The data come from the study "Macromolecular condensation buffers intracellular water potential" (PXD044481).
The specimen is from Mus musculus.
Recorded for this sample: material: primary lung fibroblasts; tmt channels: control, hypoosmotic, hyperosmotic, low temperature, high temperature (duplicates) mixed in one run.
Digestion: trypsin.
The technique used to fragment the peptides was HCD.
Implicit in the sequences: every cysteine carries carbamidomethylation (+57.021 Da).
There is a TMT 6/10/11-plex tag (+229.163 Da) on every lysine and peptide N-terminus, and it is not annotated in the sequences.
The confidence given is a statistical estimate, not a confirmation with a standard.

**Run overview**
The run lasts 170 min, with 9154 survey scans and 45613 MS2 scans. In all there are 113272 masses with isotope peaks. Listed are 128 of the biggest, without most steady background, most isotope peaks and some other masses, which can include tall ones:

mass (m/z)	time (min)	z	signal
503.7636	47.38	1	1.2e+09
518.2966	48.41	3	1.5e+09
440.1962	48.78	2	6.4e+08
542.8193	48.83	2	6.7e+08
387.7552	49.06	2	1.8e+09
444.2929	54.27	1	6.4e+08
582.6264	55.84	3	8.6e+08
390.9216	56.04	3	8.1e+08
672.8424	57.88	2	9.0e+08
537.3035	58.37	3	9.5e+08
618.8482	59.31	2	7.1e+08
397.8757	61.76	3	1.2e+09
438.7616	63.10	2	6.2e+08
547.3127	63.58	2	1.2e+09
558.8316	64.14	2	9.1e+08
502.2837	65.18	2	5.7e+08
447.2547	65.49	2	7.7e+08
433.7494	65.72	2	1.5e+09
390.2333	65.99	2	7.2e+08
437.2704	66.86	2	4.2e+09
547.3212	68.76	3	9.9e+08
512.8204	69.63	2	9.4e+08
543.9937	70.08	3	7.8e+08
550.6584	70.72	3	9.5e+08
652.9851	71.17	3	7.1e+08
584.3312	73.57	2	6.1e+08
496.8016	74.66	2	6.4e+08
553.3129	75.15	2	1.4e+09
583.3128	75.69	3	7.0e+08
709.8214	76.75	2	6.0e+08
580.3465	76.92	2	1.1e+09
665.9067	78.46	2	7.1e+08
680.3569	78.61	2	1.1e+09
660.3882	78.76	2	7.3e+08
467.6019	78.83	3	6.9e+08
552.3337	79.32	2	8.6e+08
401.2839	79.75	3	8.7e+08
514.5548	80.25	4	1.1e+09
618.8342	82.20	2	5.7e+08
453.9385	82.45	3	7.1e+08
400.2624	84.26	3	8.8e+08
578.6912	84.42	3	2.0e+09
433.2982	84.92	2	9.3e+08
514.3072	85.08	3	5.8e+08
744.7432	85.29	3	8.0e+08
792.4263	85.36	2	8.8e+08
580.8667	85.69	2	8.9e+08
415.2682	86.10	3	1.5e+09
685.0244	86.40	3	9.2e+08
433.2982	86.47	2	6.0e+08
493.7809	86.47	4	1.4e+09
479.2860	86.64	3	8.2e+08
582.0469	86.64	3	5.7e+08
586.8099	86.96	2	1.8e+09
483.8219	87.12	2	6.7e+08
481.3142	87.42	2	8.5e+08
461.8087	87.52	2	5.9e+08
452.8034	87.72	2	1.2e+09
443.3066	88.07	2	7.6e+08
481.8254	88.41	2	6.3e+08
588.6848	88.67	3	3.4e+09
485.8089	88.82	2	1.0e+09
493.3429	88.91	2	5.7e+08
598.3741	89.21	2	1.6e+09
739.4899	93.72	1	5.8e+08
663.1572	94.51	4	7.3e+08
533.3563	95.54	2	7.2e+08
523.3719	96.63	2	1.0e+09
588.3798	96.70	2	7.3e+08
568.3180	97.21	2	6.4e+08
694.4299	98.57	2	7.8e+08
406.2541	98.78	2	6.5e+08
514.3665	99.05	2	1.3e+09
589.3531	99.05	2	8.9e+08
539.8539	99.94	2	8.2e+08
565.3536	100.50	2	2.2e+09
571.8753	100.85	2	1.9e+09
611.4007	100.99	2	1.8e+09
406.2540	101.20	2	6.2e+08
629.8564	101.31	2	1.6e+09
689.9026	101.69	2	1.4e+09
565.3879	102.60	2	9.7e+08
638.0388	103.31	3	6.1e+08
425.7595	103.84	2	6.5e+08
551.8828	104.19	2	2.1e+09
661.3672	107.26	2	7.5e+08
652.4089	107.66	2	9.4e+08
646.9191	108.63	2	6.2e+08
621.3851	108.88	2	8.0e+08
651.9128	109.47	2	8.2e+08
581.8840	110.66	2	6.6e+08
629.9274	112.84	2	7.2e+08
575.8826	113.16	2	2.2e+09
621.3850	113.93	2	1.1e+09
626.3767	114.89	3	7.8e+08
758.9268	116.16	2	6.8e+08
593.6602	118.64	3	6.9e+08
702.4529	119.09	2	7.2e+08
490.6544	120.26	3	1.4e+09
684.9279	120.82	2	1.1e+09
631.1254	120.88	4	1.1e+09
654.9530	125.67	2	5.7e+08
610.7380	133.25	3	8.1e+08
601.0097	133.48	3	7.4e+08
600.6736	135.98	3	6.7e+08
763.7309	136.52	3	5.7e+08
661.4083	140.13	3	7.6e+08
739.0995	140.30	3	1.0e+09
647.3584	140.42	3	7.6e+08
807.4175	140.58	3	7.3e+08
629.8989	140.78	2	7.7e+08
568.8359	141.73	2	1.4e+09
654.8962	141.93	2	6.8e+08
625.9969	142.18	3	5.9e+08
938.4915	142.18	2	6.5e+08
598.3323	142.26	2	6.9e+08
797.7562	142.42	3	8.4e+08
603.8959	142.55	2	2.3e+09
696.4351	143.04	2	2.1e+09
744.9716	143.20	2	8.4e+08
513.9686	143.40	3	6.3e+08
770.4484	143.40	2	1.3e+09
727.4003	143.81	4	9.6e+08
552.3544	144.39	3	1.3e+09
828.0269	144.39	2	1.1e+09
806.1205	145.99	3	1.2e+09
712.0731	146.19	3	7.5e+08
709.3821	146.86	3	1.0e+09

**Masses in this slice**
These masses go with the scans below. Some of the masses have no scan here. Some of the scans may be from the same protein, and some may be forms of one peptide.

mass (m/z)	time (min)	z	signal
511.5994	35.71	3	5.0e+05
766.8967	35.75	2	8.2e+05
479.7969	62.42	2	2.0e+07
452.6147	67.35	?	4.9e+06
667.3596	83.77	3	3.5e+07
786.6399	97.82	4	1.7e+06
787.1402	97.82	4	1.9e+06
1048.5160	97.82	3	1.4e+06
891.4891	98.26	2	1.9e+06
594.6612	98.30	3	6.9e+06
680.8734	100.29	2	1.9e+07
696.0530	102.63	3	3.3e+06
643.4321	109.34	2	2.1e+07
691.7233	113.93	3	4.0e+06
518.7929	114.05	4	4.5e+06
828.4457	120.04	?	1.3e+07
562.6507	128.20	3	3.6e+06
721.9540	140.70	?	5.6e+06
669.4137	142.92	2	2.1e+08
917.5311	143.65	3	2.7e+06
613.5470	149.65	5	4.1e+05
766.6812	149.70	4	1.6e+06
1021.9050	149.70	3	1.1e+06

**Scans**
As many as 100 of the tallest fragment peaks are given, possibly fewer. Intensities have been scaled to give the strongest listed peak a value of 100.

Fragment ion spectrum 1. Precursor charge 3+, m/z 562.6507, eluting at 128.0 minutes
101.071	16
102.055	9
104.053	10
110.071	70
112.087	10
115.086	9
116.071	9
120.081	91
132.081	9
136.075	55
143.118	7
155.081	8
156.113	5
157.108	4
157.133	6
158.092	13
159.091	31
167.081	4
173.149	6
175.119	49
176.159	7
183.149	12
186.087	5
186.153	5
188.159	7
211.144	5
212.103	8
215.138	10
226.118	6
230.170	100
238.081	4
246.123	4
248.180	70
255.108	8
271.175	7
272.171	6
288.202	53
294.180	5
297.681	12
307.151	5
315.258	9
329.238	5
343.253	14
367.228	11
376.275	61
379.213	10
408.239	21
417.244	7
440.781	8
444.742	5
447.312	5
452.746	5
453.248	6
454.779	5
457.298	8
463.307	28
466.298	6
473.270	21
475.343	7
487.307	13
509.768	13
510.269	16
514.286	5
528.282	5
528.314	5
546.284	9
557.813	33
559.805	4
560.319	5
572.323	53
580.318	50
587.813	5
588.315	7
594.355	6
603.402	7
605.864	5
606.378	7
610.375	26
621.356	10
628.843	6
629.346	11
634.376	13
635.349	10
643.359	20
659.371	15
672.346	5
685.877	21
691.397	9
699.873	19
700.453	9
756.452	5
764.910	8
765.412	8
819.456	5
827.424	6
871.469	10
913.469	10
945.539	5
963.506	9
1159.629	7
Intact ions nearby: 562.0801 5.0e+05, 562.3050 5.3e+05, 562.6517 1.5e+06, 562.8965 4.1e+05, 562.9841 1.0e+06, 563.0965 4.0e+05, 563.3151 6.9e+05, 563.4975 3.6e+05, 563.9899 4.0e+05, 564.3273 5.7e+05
ID: LNDALDRLEELR, probability 99%
Source protein: Dystonin (Dst, Q91ZU6)
Matched peaks:
  102.06 imm(E)
  112.09 imm(R-NH3)
  157.11 y1-H2O
  158.09 y1-NH3
  175.12 y1
  230.17 intact tag
  271.18 y2-NH3
  288.20 y2
  315.26 a1
  343.25 b1
  408.24 y6++
  417.24 y3
  457.30 b2
  514.29 b7++
  528.28 y4-H2O
  546.28 y4
  557.81 y9++
  572.32 b3
  635.35 b9++
  643.36 b4
  659.37 y5
  672.35 y11++
  699.87 b10++
  871.47 b6
  913.47 y7-NH3

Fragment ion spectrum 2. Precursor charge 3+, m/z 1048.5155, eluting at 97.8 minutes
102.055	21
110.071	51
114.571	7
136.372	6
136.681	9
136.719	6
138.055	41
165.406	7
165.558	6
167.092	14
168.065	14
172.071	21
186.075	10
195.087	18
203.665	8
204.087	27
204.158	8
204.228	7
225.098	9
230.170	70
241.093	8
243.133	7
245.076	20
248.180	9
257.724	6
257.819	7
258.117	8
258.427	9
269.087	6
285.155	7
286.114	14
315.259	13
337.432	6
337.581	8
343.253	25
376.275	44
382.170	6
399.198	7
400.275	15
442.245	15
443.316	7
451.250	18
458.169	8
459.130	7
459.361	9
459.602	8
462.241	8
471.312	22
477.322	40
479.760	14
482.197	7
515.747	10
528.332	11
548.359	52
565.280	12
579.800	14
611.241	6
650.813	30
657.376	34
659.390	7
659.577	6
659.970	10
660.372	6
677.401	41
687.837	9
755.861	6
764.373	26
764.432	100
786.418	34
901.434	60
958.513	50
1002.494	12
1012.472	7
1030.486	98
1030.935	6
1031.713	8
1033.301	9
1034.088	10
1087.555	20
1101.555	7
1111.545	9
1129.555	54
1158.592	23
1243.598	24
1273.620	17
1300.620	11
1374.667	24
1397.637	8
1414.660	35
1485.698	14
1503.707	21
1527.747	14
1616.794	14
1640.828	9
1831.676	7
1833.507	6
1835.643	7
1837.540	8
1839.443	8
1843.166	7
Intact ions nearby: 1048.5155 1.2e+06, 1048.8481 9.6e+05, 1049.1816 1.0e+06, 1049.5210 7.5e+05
ID: LGAGEEDEVNGNLLETDAEGHSEATK, probability 99%
Source protein: Dystonin (Dst, Q91ZU6)
Matched peaks:
  102.06 imm(E)
  110.07 imm(H)
  167.09 internal GH-CO
  172.07 internal NG
  195.09 internal GH
  225.10 internal HS
  230.17 intact tag
  243.13 internal LE
  245.08 internal ED
  285.16 internal GNL
  286.11 internal NGN
  315.26 a1
  343.25 b1
  376.28 y1
  399.20 internal NGNL
  400.28 b2
  442.25 y6-H2O++
  443.32 a3
  451.25 y6++
  471.31 b3
  477.32 y2
  479.76 y7++
  528.33 b4
  548.36 y3
  579.80 y9++
  657.38 b5
  659.39 y4-H2O
  660.37 y4-NH3
  677.40 y4
  687.84 y11++
  764.43 y5
  786.42 b6
  958.51 y7
  1002.49 a8
  1012.47 b8-H2O
  1030.49 b8
  1087.56 y8
  1101.56 a9
  1111.55 b9-H2O
  1129.56 b9
  1158.59 y9
  1243.60 b10
  1273.62 y10
  1300.62 b11
  1374.67 y11
  1397.64 b12-NH3
  1414.66 b12
  1485.70 y12-H2O
  1503.71 y12
  1527.75 b13
  1616.79 y13
  1640.83 b14

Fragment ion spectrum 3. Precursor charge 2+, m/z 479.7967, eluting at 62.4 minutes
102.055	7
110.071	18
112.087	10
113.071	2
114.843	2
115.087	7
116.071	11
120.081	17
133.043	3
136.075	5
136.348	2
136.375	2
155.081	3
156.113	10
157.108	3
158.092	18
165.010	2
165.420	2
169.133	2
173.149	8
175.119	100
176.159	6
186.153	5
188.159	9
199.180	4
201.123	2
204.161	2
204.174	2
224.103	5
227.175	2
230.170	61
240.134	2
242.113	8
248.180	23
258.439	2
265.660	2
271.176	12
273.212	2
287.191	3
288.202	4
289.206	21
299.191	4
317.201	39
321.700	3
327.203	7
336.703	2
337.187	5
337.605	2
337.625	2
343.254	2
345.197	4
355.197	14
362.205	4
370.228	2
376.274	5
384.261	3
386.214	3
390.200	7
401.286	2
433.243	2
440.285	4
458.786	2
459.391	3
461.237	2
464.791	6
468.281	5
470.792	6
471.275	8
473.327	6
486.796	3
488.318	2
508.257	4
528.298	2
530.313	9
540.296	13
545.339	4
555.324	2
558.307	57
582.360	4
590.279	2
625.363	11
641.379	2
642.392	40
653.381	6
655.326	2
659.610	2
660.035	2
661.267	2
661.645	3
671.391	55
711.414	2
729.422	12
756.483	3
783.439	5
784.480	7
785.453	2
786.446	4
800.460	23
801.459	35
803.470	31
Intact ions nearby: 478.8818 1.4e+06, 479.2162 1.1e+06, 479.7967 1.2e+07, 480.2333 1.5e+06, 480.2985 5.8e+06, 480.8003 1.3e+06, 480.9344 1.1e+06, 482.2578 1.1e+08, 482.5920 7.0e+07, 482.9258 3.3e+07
ID: SPGSLIR, probability 98%
Source protein: Polypeptide N-acetylgalactosaminyltransferase 2 (Galnt2, Q6PB93)
Matched peaks:
  112.09 imm(R-NH3)
  155.08 internal PG
  157.11 y1-H2O
  158.09 y1-NH3
  175.12 y1
  199.18 internal LI-CO
  201.12 internal SL
  224.10 internal PGS-H2O
  227.18 internal LI
  230.17 intact tag
  242.11 internal PGS
  271.18 y2-NH3
  288.20 y2
  289.21 a1
  317.20 b1
  321.70 y6++
  355.20 internal PGSL
  384.26 y3-NH3
  401.29 y3
  468.28 internal PGSLI
  470.79 precursor-H2O++
  471.28 b3
  488.32 y4
  530.31 a4
  540.30 b4-H2O
  545.34 y5
  558.31 b4
  625.36 y6-NH3
  642.39 y6
  653.38 b5-H2O
  671.39 b5
  756.48 a6
  784.48 b6

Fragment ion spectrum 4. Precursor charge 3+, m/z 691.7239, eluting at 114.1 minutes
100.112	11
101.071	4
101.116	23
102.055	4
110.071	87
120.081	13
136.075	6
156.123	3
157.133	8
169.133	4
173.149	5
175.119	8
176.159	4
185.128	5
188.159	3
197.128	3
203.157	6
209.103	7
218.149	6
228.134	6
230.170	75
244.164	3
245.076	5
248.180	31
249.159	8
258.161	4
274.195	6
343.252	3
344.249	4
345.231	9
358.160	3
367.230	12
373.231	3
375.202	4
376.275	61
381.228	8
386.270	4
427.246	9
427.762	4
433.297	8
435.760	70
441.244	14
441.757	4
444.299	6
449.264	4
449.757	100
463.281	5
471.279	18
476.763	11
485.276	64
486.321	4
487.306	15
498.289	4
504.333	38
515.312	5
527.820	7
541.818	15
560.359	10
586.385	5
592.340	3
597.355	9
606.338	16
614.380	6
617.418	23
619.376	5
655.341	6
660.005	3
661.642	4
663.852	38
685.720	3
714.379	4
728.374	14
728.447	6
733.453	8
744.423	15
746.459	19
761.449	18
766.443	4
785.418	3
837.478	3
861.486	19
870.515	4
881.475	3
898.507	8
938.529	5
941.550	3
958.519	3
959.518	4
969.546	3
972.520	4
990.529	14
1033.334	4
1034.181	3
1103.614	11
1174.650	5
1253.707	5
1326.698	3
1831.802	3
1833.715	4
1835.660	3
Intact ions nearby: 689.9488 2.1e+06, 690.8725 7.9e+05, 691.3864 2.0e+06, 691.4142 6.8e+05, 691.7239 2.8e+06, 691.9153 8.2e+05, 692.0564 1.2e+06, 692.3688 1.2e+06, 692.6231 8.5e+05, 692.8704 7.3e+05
ID: REVFHALEDELQK picked at isotope +1, probability 99%
Source protein: Dystonin (Dst, Q91ZU6)
Matched peaks:
  101.07 imm(Q)
  102.06 imm(E)
  110.07 imm(H)
  120.08 imm(F)
  157.13 internal AL-CO
  185.13 internal AL
  209.10 internal HA
  230.17 intact tag
  245.08 internal ED
  258.16 b2++
  358.16 internal LED
  376.28 y1
  381.23 b4++
  386.27 b1
  441.24 b5-NH3++
  449.76 b5++
  476.76 b6-NH3++
  485.28 b6++
  486.32 y2-H2O
  487.31 y2-NH3
  498.29 b2-NH3
  504.33 y2
  515.31 b2
  541.82 b7++
  586.39 a3
  597.36 b3-NH3
  606.34 b8++
  614.38 b3
  617.42 y3
  655.34 b9-NH3++
  663.85 b9++
  728.37 b10++
  728.45 y4-H2O
  733.45 a4
  744.42 b4-NH3
  746.46 y4
  761.45 b4
  861.49 y5
  870.52 a5
  881.48 b5-NH3
  898.51 b5
  941.55 a6
  969.55 b6
  972.52 y6-H2O
  990.53 y6
  1103.61 y7
  1174.65 y8
  1326.70 b9

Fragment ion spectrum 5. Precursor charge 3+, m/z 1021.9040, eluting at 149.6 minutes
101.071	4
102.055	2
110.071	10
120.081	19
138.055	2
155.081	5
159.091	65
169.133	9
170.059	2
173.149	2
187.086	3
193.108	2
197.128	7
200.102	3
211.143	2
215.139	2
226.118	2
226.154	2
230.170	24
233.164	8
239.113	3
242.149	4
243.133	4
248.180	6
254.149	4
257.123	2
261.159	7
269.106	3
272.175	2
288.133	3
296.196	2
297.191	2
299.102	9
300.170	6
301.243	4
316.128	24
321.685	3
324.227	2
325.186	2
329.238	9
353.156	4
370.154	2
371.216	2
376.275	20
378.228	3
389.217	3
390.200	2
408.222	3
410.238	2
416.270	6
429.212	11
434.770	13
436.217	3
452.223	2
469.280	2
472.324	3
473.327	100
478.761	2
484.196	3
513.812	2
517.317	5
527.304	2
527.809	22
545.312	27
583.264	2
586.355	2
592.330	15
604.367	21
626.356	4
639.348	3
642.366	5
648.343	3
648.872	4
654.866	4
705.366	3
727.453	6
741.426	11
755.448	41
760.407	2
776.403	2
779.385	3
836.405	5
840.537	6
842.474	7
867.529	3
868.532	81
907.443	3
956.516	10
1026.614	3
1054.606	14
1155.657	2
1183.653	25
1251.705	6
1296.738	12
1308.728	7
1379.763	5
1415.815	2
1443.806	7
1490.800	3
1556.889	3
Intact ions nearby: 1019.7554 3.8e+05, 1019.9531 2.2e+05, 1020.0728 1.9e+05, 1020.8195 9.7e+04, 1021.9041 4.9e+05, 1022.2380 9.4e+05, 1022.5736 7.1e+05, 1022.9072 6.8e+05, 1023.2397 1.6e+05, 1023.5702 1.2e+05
ID: VSEPLLWELFLQAGPVVNTHMPK, probability 99%
Source protein: Splicing factor 3B subunit 4 (Sf3b4, Q8QZY9)
Matched peaks:
  101.07 imm(Q)
  102.06 imm(E)
  110.07 imm(H)
  120.08 imm(F)
  155.08 internal GP
  159.09 imm(W)
  169.13 internal PV-CO
  197.13 internal PV
  200.10 internal QA
  211.14 internal PL
  215.14 internal EL-CO
  226.12 internal AGP
  230.17 intact tag
  233.16 internal LF-CO
  239.11 internal TH
  242.15 internal LQ
  243.13 internal EL
  254.15 internal GPV
  257.12 internal QAG
  261.16 internal LF
  269.11 internal HM
  272.18 internal LW-CO
  288.13 internal WE-CO
  296.20 internal PVV
  300.17 internal LW
  301.24 a1
  316.13 internal WE
  324.23 internal PLL
  325.19 internal AGPV
  329.24 b1
  353.16 internal NTH
  370.15 internal THM
  371.22 y4++
  376.28 y1
  389.22 internal FLQ
  390.20 internal ELF
  410.24 internal PVVN
  416.27 b2
  429.21 internal LWE
  452.22 internal VNTH
  473.33 y2
  478.76 y6++
  484.20 internal NTHM
  517.32 a3
  527.30 b3-H2O
  545.31 b3
  586.36 y3-H2O
  604.37 y3
  626.36 y9++
  639.35 internal PLLWE
  642.37 b4
  648.34 internal PVVNTH
  654.87 y10++
  727.45 a5
  741.43 y4
  755.45 b5
  840.54 a6
  842.47 y5
  868.53 b6
  956.52 y6
  1026.61 a7
  1054.61 b7
  1155.66 a8
  1183.65 b8
  1251.71 y9
  1296.74 b9
  1308.73 y10
  1379.76 y11
  1415.82 a10
  1443.81 b10
  1490.80 y12-NH3
  1556.89 b11

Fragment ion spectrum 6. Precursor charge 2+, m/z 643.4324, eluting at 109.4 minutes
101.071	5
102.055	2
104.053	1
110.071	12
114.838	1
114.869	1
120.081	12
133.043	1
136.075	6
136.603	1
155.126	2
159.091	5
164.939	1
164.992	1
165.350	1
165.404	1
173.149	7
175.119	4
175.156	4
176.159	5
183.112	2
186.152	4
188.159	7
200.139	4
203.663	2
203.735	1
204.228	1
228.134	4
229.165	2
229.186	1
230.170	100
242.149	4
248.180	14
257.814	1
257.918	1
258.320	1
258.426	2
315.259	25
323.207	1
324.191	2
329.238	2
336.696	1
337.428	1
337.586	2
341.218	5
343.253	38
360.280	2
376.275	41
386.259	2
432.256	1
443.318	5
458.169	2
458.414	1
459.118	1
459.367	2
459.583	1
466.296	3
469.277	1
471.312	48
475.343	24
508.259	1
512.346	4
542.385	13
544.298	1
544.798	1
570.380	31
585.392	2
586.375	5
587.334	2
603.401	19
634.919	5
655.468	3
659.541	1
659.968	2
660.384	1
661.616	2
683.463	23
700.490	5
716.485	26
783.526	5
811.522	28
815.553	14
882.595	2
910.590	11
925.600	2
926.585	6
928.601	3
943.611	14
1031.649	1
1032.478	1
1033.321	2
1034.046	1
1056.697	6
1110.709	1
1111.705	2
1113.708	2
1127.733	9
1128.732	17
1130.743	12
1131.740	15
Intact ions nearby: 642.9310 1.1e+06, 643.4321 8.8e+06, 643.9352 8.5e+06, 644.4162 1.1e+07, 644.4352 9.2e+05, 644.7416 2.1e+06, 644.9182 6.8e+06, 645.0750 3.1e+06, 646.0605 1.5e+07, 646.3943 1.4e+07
ID: LQVLQVK, probability 99%
Source protein: ATPase family gene 2 protein homolog A (Afg2a, Q3UMC0)
Matched peaks:
  101.07 imm(Q)
  200.14 internal QV-CO
  228.13 internal QV
  230.17 intact tag
  242.15 internal LQ
  315.26 a1
  341.22 internal QVL
  343.25 b1
  376.28 y1
  443.32 a2
  469.28 internal QVLQ
  471.31 b2
  475.34 y2
  542.39 a3
  570.38 b3
  585.39 y3-H2O
  586.38 y3-NH3
  603.40 y3
  634.92 precursor-NH3++
  655.47 a4
  683.46 b4
  716.49 y4
  783.53 a5
  811.52 b5
  815.55 y5
  882.60 a6
  910.59 b6
  926.59 y6-NH3
  943.61 y6

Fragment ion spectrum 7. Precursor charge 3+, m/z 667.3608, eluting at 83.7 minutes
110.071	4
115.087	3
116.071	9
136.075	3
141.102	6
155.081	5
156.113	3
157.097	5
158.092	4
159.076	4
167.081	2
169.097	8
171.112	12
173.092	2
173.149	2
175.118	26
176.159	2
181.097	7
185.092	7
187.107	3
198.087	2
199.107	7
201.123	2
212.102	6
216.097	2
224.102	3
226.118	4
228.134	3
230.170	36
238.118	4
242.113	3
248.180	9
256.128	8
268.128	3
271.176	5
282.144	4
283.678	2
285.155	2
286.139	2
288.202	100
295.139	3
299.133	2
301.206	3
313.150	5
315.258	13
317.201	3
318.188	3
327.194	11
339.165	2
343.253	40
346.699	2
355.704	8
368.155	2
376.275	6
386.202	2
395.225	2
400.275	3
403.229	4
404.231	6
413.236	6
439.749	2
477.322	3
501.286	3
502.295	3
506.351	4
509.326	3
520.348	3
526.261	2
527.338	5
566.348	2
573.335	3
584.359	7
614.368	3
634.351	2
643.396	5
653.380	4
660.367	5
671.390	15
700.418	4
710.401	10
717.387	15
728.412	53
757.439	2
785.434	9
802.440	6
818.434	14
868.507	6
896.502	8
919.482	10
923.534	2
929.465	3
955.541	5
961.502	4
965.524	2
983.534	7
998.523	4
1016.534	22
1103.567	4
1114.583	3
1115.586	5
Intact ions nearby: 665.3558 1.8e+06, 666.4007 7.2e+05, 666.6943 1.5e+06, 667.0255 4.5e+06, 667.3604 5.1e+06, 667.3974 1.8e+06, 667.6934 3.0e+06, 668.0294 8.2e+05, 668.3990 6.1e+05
ID: not identified

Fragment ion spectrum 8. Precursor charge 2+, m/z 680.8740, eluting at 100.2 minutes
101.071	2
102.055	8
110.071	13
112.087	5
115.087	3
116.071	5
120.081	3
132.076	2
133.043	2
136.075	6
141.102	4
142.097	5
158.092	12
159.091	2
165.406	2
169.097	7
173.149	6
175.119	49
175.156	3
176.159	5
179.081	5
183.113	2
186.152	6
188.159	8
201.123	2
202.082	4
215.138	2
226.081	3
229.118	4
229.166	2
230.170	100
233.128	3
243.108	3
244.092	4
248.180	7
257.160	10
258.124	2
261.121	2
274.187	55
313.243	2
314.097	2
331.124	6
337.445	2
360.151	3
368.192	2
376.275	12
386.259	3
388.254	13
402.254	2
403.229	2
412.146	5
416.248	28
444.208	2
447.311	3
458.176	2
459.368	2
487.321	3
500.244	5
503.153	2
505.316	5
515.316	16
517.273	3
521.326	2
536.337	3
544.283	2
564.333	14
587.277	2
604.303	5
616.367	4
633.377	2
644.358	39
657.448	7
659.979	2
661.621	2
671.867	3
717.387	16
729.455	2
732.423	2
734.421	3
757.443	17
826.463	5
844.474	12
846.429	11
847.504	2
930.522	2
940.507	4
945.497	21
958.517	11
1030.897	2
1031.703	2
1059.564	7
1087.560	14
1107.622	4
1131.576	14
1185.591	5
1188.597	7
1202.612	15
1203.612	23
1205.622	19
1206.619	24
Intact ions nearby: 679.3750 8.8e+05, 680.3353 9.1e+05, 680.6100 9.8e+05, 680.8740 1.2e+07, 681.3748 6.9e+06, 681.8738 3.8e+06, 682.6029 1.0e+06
ID: WVEISNEVR, probability 99%
Source protein: Nucleolar transcription factor 1 (Ubtf, P25976)
Matched peaks:
  102.06 imm(E)
  112.09 imm(R-NH3)
  158.09 y1-NH3
  159.09 imm(W)
  175.12 y1
  183.11 internal IS-H2O
  201.12 internal IS
  202.08 internal SN
  226.08 internal NE-H2O
  229.12 internal VE
  230.17 intact tag
  244.09 internal NE
  257.16 y2-NH3
  274.19 y2
  331.12 internal SNE
  388.25 a1
  403.23 y3
  416.25 b1
  444.21 internal EISN
  487.32 a2
  500.24 y4-NH3
  515.32 b2
  517.27 y4
  587.28 y5-NH3
  604.30 y5
  616.37 a3
  644.36 b3
  671.87 precursor-H2O++
  717.39 y6
  757.44 b4
  826.46 b5-H2O
  844.47 b5
  846.43 y7
  930.52 a6
  940.51 b6-H2O
  945.50 y8
  958.52 b6
  1059.56 a7
  1087.56 b7

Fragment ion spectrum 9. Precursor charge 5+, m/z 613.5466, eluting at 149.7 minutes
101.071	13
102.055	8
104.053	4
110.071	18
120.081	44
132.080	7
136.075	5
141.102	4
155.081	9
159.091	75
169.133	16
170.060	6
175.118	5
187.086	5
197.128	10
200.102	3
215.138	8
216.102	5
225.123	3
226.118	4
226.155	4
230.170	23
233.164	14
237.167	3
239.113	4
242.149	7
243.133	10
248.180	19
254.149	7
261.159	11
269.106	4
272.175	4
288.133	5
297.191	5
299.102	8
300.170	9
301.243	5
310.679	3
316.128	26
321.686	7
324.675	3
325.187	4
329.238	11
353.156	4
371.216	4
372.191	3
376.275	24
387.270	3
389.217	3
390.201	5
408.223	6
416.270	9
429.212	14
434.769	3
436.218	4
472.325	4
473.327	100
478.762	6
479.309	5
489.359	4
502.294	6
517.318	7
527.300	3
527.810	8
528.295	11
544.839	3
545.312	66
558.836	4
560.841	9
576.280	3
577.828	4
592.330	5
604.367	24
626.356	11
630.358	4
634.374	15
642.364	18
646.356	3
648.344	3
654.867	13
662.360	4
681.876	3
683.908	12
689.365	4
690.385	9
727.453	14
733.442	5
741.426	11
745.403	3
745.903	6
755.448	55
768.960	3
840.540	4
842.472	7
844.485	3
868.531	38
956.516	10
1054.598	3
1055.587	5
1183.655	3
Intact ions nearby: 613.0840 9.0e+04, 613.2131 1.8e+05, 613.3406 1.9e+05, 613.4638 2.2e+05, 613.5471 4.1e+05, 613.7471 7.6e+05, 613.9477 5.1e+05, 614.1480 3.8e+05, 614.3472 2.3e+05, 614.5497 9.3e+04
Same neutral mass as scan 5, in a different charge state and at about the same time. Shared peaks include scan 5's y3, y4, y4++, y5, y6, y6++, y9++ and y10++.
ID: VSEPLLWELFLQAGPVVNTHMPK, probability 99%
Source protein: Splicing factor 3B subunit 4 (Sf3b4, Q8QZY9)
Matched peaks:
  101.07 imm(Q)
  102.06 imm(E)
  104.05 imm(M)
  110.07 imm(H)
  120.08 imm(F)
  155.08 internal GP
  159.09 imm(W)
  169.13 internal PV-CO
  197.13 internal PV
  200.10 internal QA
  215.14 internal EL-CO
  225.12 internal EL-H2O
  226.12 internal AGP
  230.17 intact tag
  233.16 internal LF-CO
  237.17 y2++
  239.11 internal TH
  242.15 internal LQ
  243.13 internal EL
  254.15 internal GPV
  261.16 internal LF
  269.11 internal HM
  272.18 internal LW-CO
  288.13 internal WE-CO
  300.17 internal LW
  301.24 a1
  316.13 internal WE
  325.19 internal AGPV
  329.24 b1
  353.16 internal NTH
  371.22 y4++
  372.19 internal ELF-H2O
  376.28 y1
  389.22 internal FLQ
  390.20 internal ELF
  416.27 b2
  429.21 internal LWE
  473.33 y2
  478.76 y6++
  517.32 a3
  527.30 b3-H2O
  528.30 y7++
  545.31 b3
  576.28 internal WELF
  577.83 y8++
  604.37 y3
  626.36 y9++
  642.36 b4
  646.36 y10-NH3++
  648.34 internal PVVNTH
  654.87 y10++
  681.88 y11-NH3++
  690.39 y11++
  727.45 a5
  741.43 y4
  745.40 y12-H2O++
  745.90 y12-NH3++
  755.45 b5
  840.54 a6
  842.47 y5
  868.53 b6
  956.52 y6
  1055.59 y7
  1183.66 b8

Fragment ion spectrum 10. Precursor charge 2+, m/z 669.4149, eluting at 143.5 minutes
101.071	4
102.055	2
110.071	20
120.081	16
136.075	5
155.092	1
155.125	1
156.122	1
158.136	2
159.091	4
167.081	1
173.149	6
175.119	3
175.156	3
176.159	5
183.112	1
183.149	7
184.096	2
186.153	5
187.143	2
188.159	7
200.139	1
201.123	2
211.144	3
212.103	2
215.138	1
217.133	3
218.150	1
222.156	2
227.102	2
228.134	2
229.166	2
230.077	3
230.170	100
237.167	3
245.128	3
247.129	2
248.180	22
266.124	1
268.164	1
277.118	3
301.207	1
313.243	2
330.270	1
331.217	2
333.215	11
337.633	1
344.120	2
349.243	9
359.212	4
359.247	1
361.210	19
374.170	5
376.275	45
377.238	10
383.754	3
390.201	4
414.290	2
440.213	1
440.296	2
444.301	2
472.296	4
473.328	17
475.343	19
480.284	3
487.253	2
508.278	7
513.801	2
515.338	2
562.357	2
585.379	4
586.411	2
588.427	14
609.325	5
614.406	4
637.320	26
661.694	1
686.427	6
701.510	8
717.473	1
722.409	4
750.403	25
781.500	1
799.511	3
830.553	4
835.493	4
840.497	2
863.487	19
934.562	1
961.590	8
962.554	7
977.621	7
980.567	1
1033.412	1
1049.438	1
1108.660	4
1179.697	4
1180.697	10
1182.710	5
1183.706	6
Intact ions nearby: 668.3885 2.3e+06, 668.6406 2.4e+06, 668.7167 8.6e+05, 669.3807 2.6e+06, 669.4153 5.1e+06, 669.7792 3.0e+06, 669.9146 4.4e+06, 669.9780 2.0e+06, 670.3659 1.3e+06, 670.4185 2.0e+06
ID: MFELLVK, probability 85%; else MFEILVK, probability 10%
I/L variants: identical fragment masses.
Source protein: RAB11-binding protein RELCH (Relch, Q148V7) (or a close relative)
Matched peaks for the leading candidate:
  102.06 imm(E)
  120.08 imm(F)
  230.17 intact tag
  333.22 a1
  359.25 y1-NH3
  361.21 b1
  376.28 y1
  390.20 internal FEL
  475.34 y2
  480.28 a2
  508.28 b2
  588.43 y3
  609.33 a3
  637.32 b3
  701.51 y4
  722.41 a4
  750.40 b4
  830.55 y5
  835.49 a5
  863.49 b5
  934.56 a6
  962.55 b6
  977.62 y6

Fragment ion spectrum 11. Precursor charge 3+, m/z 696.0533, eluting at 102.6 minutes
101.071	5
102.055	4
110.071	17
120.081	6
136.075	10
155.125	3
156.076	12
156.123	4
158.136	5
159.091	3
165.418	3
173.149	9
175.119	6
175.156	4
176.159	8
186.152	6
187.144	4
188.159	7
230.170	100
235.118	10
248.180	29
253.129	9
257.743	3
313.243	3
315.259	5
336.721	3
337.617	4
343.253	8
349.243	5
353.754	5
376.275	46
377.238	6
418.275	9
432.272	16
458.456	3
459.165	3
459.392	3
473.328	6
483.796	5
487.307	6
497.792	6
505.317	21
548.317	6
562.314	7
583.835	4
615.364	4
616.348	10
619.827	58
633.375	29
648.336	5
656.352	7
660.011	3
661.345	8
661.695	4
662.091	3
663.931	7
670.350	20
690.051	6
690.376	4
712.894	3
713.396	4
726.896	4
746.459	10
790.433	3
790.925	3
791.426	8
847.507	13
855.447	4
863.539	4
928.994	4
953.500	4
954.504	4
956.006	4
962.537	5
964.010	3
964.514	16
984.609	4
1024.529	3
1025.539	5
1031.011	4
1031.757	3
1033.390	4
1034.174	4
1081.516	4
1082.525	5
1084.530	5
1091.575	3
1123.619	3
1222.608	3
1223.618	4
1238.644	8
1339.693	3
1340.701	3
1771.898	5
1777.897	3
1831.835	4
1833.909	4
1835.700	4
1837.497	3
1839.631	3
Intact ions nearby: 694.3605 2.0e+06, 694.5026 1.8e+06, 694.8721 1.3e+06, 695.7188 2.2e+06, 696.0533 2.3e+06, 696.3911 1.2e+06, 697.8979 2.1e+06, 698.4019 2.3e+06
ID: FKEMEDTIQEK picked at isotope +1, probability 99%
Source protein: Dystonin (Dst, Q91ZU6)
Matched peaks:
  101.07 imm(Q)
  102.06 imm(E)
  120.08 imm(F)
  230.17 intact tag
  349.24 a1
  376.28 y1
  377.24 b1
  432.27 b3++
  487.31 y2-H2O
  497.79 b4++
  505.32 y2
  562.31 b5++
  615.36 y3-H2O
  616.35 y3-NH3
  619.83 b6++
  633.38 y3
  661.35 b7-H2O++
  670.35 b7++
  690.05 precursor-NH3+++
  726.90 b8++
  746.46 y4
  790.93 b9++
  791.43 b9++ 13C
  847.51 y5
  855.45 b10++
  863.54 b3
  962.54 y6
  1091.58 y7
  1123.62 b5
  1222.61 y8
  1223.62 y8 13C
  1238.64 b6
  1339.69 b7
  1340.70 b7 13C

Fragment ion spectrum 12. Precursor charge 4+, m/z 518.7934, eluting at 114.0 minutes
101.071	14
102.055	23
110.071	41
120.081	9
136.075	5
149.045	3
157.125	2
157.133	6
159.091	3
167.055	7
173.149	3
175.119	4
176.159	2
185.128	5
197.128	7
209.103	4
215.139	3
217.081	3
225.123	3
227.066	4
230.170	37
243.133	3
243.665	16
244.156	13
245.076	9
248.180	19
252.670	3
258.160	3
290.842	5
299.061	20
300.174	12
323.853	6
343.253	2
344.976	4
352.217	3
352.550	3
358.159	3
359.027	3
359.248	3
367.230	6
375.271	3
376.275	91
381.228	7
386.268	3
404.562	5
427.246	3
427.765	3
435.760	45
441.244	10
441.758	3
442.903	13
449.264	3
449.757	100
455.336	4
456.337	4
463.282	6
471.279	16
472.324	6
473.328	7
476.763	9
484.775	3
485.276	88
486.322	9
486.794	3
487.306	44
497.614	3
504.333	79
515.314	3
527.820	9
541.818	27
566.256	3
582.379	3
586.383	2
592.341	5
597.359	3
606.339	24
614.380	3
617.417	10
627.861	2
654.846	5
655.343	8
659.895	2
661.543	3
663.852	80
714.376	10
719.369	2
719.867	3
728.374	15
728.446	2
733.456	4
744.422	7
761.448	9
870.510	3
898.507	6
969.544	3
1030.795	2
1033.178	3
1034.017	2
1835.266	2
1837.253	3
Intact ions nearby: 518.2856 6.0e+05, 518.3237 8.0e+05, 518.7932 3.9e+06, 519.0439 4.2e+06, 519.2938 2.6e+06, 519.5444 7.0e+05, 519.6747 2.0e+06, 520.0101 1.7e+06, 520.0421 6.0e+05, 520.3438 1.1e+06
ID: REVFHALEDELQK, probability 99%
Source protein: Dystonin (Dst, Q91ZU6)
Matched peaks:
  101.07 imm(Q)
  102.06 imm(E)
  110.07 imm(H)
  120.08 imm(F)
  157.13 internal AL-CO
  185.13 internal AL
  209.10 internal HA
  215.14 internal LE-CO
  217.08 internal ED-CO
  225.12 internal LE-H2O
  227.07 internal ED-H2O
  230.17 intact tag
  243.13 internal LE
  244.16 y2-NH3++
  245.08 internal ED
  252.67 y2++
  258.16 b2++
  300.17 b5+++
  323.85 b6+++
  358.16 internal LED
  359.25 y1-NH3
  376.28 y1
  381.23 b4++
  386.27 b1
  404.56 b8+++
  441.24 b5-NH3++
  442.90 b9+++
  449.76 b5++
  476.76 b6-NH3++
  485.28 b6++
  486.32 y2-H2O
  487.31 y2-NH3
  504.33 y2
  515.31 b2
  541.82 b7++
  586.38 a3
  597.36 b3-NH3
  606.34 b8++
  614.38 b3
  617.42 y3
  654.85 b9-H2O++
  655.34 b9-NH3++
  663.85 b9++
  719.37 b10-H2O++
  719.87 b10-NH3++
  728.37 b10++
  728.45 y4-H2O
  733.46 a4
  744.42 b4-NH3
  761.45 b4
  870.51 a5
  898.51 b5
  969.54 b6

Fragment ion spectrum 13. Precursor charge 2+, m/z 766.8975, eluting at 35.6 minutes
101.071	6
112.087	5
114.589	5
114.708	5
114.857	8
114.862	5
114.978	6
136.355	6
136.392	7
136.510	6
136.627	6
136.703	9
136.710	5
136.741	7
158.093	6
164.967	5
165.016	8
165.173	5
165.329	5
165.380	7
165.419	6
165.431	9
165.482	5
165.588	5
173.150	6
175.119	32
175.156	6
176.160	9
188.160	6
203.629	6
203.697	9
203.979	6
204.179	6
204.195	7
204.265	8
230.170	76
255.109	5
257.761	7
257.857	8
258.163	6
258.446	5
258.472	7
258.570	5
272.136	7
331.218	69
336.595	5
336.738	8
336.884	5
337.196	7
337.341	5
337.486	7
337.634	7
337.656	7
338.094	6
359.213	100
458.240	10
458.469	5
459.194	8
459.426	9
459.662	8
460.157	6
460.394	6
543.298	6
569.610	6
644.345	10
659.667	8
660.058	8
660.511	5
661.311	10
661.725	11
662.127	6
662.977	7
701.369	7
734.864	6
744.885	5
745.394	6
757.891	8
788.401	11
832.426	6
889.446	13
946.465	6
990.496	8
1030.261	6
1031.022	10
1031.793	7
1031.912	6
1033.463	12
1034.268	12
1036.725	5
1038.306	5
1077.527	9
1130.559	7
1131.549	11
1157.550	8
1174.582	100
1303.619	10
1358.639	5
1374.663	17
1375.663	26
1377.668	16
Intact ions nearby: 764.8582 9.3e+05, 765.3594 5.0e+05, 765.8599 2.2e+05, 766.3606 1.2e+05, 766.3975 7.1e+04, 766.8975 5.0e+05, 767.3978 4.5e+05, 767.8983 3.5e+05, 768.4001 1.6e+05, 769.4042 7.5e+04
ID: EPSTTSGGGQLNR, probability 99%
Source protein: RAB11-binding protein RELCH (Relch, Q148V7)
Matched peaks:
  101.07 imm(Q)
  112.09 imm(R-NH3)
  158.09 y1-NH3
  175.12 y1
  230.17 intact tag
  272.14 y2-NH3
  331.22 a1
  359.21 b1
  543.30 b3
  644.35 b4
  701.37 y7
  745.39 b5
  757.89 precursor-H2O++
  788.40 y8
  832.43 b6
  889.45 b7
  946.47 b8
  990.50 y10
  1077.53 y11
  1131.55 b10
  1157.55 y12-NH3
  1174.58 y12

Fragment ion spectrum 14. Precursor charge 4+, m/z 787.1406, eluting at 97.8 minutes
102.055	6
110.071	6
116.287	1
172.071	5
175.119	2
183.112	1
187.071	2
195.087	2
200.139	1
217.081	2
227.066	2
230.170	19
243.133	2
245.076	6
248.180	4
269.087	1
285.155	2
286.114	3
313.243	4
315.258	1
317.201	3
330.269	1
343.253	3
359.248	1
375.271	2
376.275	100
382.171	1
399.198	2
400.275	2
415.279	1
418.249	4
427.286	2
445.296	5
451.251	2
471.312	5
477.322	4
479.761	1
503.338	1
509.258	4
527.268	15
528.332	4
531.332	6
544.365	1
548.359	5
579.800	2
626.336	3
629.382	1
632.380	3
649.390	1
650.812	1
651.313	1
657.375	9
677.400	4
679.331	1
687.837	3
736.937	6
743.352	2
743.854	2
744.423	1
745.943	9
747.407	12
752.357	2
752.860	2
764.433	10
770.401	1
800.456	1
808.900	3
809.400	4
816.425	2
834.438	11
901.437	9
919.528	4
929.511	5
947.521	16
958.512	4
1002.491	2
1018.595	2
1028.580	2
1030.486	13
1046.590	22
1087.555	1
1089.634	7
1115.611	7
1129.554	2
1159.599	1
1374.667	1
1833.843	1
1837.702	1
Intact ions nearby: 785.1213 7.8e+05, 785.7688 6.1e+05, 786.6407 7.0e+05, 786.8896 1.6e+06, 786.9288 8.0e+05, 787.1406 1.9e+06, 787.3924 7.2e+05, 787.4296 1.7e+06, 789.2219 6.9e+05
ID: LGAGEEDEVNGNLLETDAEGHSEATK picked at isotope +2, probability 95%
Source protein: Dystonin (Dst, Q91ZU6)
Matched peaks:
  102.06 imm(E)
  110.07 imm(H)
  172.07 internal NG
  187.07 internal GE
  195.09 internal GH
  217.08 internal TD
  227.07 internal ED-H2O
  230.17 intact tag
  243.13 internal LE
  245.08 internal ED
  285.16 internal GNL
  286.11 internal NGN
  315.26 a1
  343.25 b1
  359.25 y1-NH3
  376.28 y1
  399.20 internal NGNL
  400.28 b2
  451.25 y6++
  471.31 b3
  477.32 y2
  479.76 y7++
  528.33 b4
  531.33 y3-NH3
  548.36 y3
  579.80 y9++
  629.38 a5
  657.38 b5
  677.40 y4
  687.84 y11++
  743.35 y12-H2O++
  743.85 y12-H2O++ 13C
  747.41 y5-NH3
  752.36 y12++
  752.86 y12++ 13C
  764.43 y5
  808.90 y13++
  809.40 y13++ 13C
  901.44 b7
  958.51 y7
  1002.49 a8
  1030.49 b8
  1087.56 y8
  1129.55 b9
  1374.67 y11

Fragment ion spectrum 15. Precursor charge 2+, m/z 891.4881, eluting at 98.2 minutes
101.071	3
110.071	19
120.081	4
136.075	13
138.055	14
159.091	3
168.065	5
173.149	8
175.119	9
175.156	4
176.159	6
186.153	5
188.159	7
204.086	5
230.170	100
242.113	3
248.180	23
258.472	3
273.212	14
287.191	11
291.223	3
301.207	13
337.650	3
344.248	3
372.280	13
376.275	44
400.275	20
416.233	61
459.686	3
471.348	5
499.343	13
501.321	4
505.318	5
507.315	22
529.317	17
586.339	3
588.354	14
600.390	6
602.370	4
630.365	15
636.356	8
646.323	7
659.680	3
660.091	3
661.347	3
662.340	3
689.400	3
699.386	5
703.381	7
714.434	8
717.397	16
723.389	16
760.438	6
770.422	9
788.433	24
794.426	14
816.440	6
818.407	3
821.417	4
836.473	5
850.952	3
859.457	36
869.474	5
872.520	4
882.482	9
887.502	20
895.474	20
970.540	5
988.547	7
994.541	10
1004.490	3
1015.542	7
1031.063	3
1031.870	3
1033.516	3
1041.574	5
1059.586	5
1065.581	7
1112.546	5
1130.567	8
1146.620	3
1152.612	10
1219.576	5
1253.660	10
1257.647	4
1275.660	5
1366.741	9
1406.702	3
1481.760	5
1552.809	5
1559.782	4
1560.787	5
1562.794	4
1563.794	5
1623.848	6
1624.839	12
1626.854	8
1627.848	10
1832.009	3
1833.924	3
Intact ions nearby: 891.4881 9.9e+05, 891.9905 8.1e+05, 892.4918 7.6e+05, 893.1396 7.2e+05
ID: ADLTSAVTASEMK, probability 99%
Source protein: Dystonin (Dst, Q91ZU6)
Matched peaks:
  230.17 intact tag
  273.21 a1
  301.21 b1
  376.28 y1
  416.23 b2
  501.32 a3
  507.32 y2
  529.32 b3
  602.37 a4
  630.37 b4
  636.36 y3
  689.40 a5
  699.39 b5-H2O
  717.40 b5
  723.39 y4
  760.44 a6
  770.42 b6-H2O
  788.43 b6
  794.43 y5
  882.48 precursor-H2O++
  887.50 b7
  895.47 y6
  970.54 b8-H2O
  988.55 b8
  994.54 y7
  1041.57 b9-H2O
  1059.59 b9
  1065.58 y8
  1146.62 b10
  1152.61 y9
  1253.66 y10
  1257.65 b11-H2O
  1275.66 b11
  1366.74 y11
  1406.70 b12
  1481.76 y12

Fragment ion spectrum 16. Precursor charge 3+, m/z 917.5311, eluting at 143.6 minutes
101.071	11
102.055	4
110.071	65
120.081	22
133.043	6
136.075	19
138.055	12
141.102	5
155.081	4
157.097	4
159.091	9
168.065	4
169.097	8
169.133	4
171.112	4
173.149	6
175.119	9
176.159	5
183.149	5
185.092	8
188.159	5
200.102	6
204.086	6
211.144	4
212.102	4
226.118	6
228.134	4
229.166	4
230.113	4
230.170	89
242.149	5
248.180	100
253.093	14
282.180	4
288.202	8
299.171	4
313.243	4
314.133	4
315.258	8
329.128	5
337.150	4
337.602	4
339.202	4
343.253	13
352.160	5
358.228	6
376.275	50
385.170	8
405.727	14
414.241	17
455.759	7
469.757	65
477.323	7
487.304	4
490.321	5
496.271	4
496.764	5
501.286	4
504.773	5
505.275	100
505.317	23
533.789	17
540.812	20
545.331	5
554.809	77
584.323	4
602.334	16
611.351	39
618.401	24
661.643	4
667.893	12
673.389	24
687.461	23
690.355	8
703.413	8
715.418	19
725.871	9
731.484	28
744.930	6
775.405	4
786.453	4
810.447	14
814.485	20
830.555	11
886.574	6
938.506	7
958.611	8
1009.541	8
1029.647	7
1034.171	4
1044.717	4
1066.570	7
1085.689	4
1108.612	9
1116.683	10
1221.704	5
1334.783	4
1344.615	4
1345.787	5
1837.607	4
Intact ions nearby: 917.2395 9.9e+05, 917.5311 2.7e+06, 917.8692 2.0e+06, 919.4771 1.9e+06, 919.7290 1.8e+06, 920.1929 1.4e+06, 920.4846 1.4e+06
ID: IMAQHQAVLLATQSAQVLLEK, probability 90%
Source protein: Dystonin (Dst, Q91ZU6)
Matched peaks:
  101.07 imm(Q)
  102.06 imm(E)
  110.07 imm(H)
  171.11 internal AV
  200.10 internal AQ
  212.10 internal TQ-H2O
  228.13 internal QV
  230.11 internal TQ
  230.17 intact tag
  299.17 internal QAV
  315.26 a1
  343.25 b1
  376.28 y1
  405.73 b5++
  469.76 b6++
  487.30 y2-H2O
  496.27 b7-H2O++
  496.76 b7-NH3++
  505.28 b7++
  505.32 y2
  545.33 b3
  554.81 b8++
  611.35 b9++
  618.40 y3
  667.89 b10++
  673.39 b4
  703.41 b11++
  731.48 y4
  744.93 b12-H2O++
  810.45 b5
  830.56 y5
  938.51 b6
  958.61 y6
  1009.54 b7
  1029.65 y7
  1108.61 b8
  1116.68 y8
  1221.70 b9
  1334.78 b10
  1345.79 y10

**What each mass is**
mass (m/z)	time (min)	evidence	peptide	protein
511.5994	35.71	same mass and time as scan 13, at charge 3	EPSTTSGGGQLNR	Relch
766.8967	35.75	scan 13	EPSTTSGGGQLNR	Relch
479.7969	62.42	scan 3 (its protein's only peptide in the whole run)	SPGSLIR	Galnt2 (rests on one peptide)
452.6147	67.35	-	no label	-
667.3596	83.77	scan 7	no label	-
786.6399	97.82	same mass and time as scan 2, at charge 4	LGAGEEDEVNGNLLETDAEGHSEATK	Dst
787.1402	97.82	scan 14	LGAGEEDEVNGNLLETDAEGHSEATK picked at isotope +2	Dst
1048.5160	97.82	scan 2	LGAGEEDEVNGNLLETDAEGHSEATK	Dst
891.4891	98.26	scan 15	ADLTSAVTASEMK	Dst
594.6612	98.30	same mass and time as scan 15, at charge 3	ADLTSAVTASEMK	Dst
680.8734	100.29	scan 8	WVEISNEVR	Ubtf
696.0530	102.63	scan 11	FKEMEDTIQEK picked at isotope +1	Dst
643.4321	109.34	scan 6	LQVLQVK	Afg2a
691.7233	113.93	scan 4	REVFHALEDELQK picked at isotope +1	Dst
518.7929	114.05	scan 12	REVFHALEDELQK	Dst
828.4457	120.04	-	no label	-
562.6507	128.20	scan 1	LNDALDRLEELR	Dst
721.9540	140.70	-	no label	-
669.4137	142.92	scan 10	MFELLVK	Relch (or a close relative)
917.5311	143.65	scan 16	IMAQHQAVLLATQSAQVLLEK	Dst
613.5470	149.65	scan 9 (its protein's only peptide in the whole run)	VSEPLLWELFLQAGPVVNTHMPK	Sf3b4 (rests on one peptide)
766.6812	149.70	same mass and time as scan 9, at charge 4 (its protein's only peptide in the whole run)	VSEPLLWELFLQAGPVVNTHMPK	Sf3b4 (rests on one peptide)
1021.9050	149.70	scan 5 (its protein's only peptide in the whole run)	VSEPLLWELFLQAGPVVNTHMPK	Sf3b4 (rests on one peptide)

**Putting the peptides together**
- Scans 1, 2, 4, 11, 12, 14, 15 and 16: 6 peptides of Dystonin (Dst, Q91ZU6). These scans cover residues 1225-1237, 2883-2895, 3744-3769, 3786-3806, 4284-4294 and 6988-6999 of its 7393 residues.
- Scans 10 and 13: 2 peptides of RAB11-binding protein RELCH (Relch, Q148V7). These scans cover residues 165-177 and 987-993 of its 1216 residues. 1 of the peptides could also come from a close relative.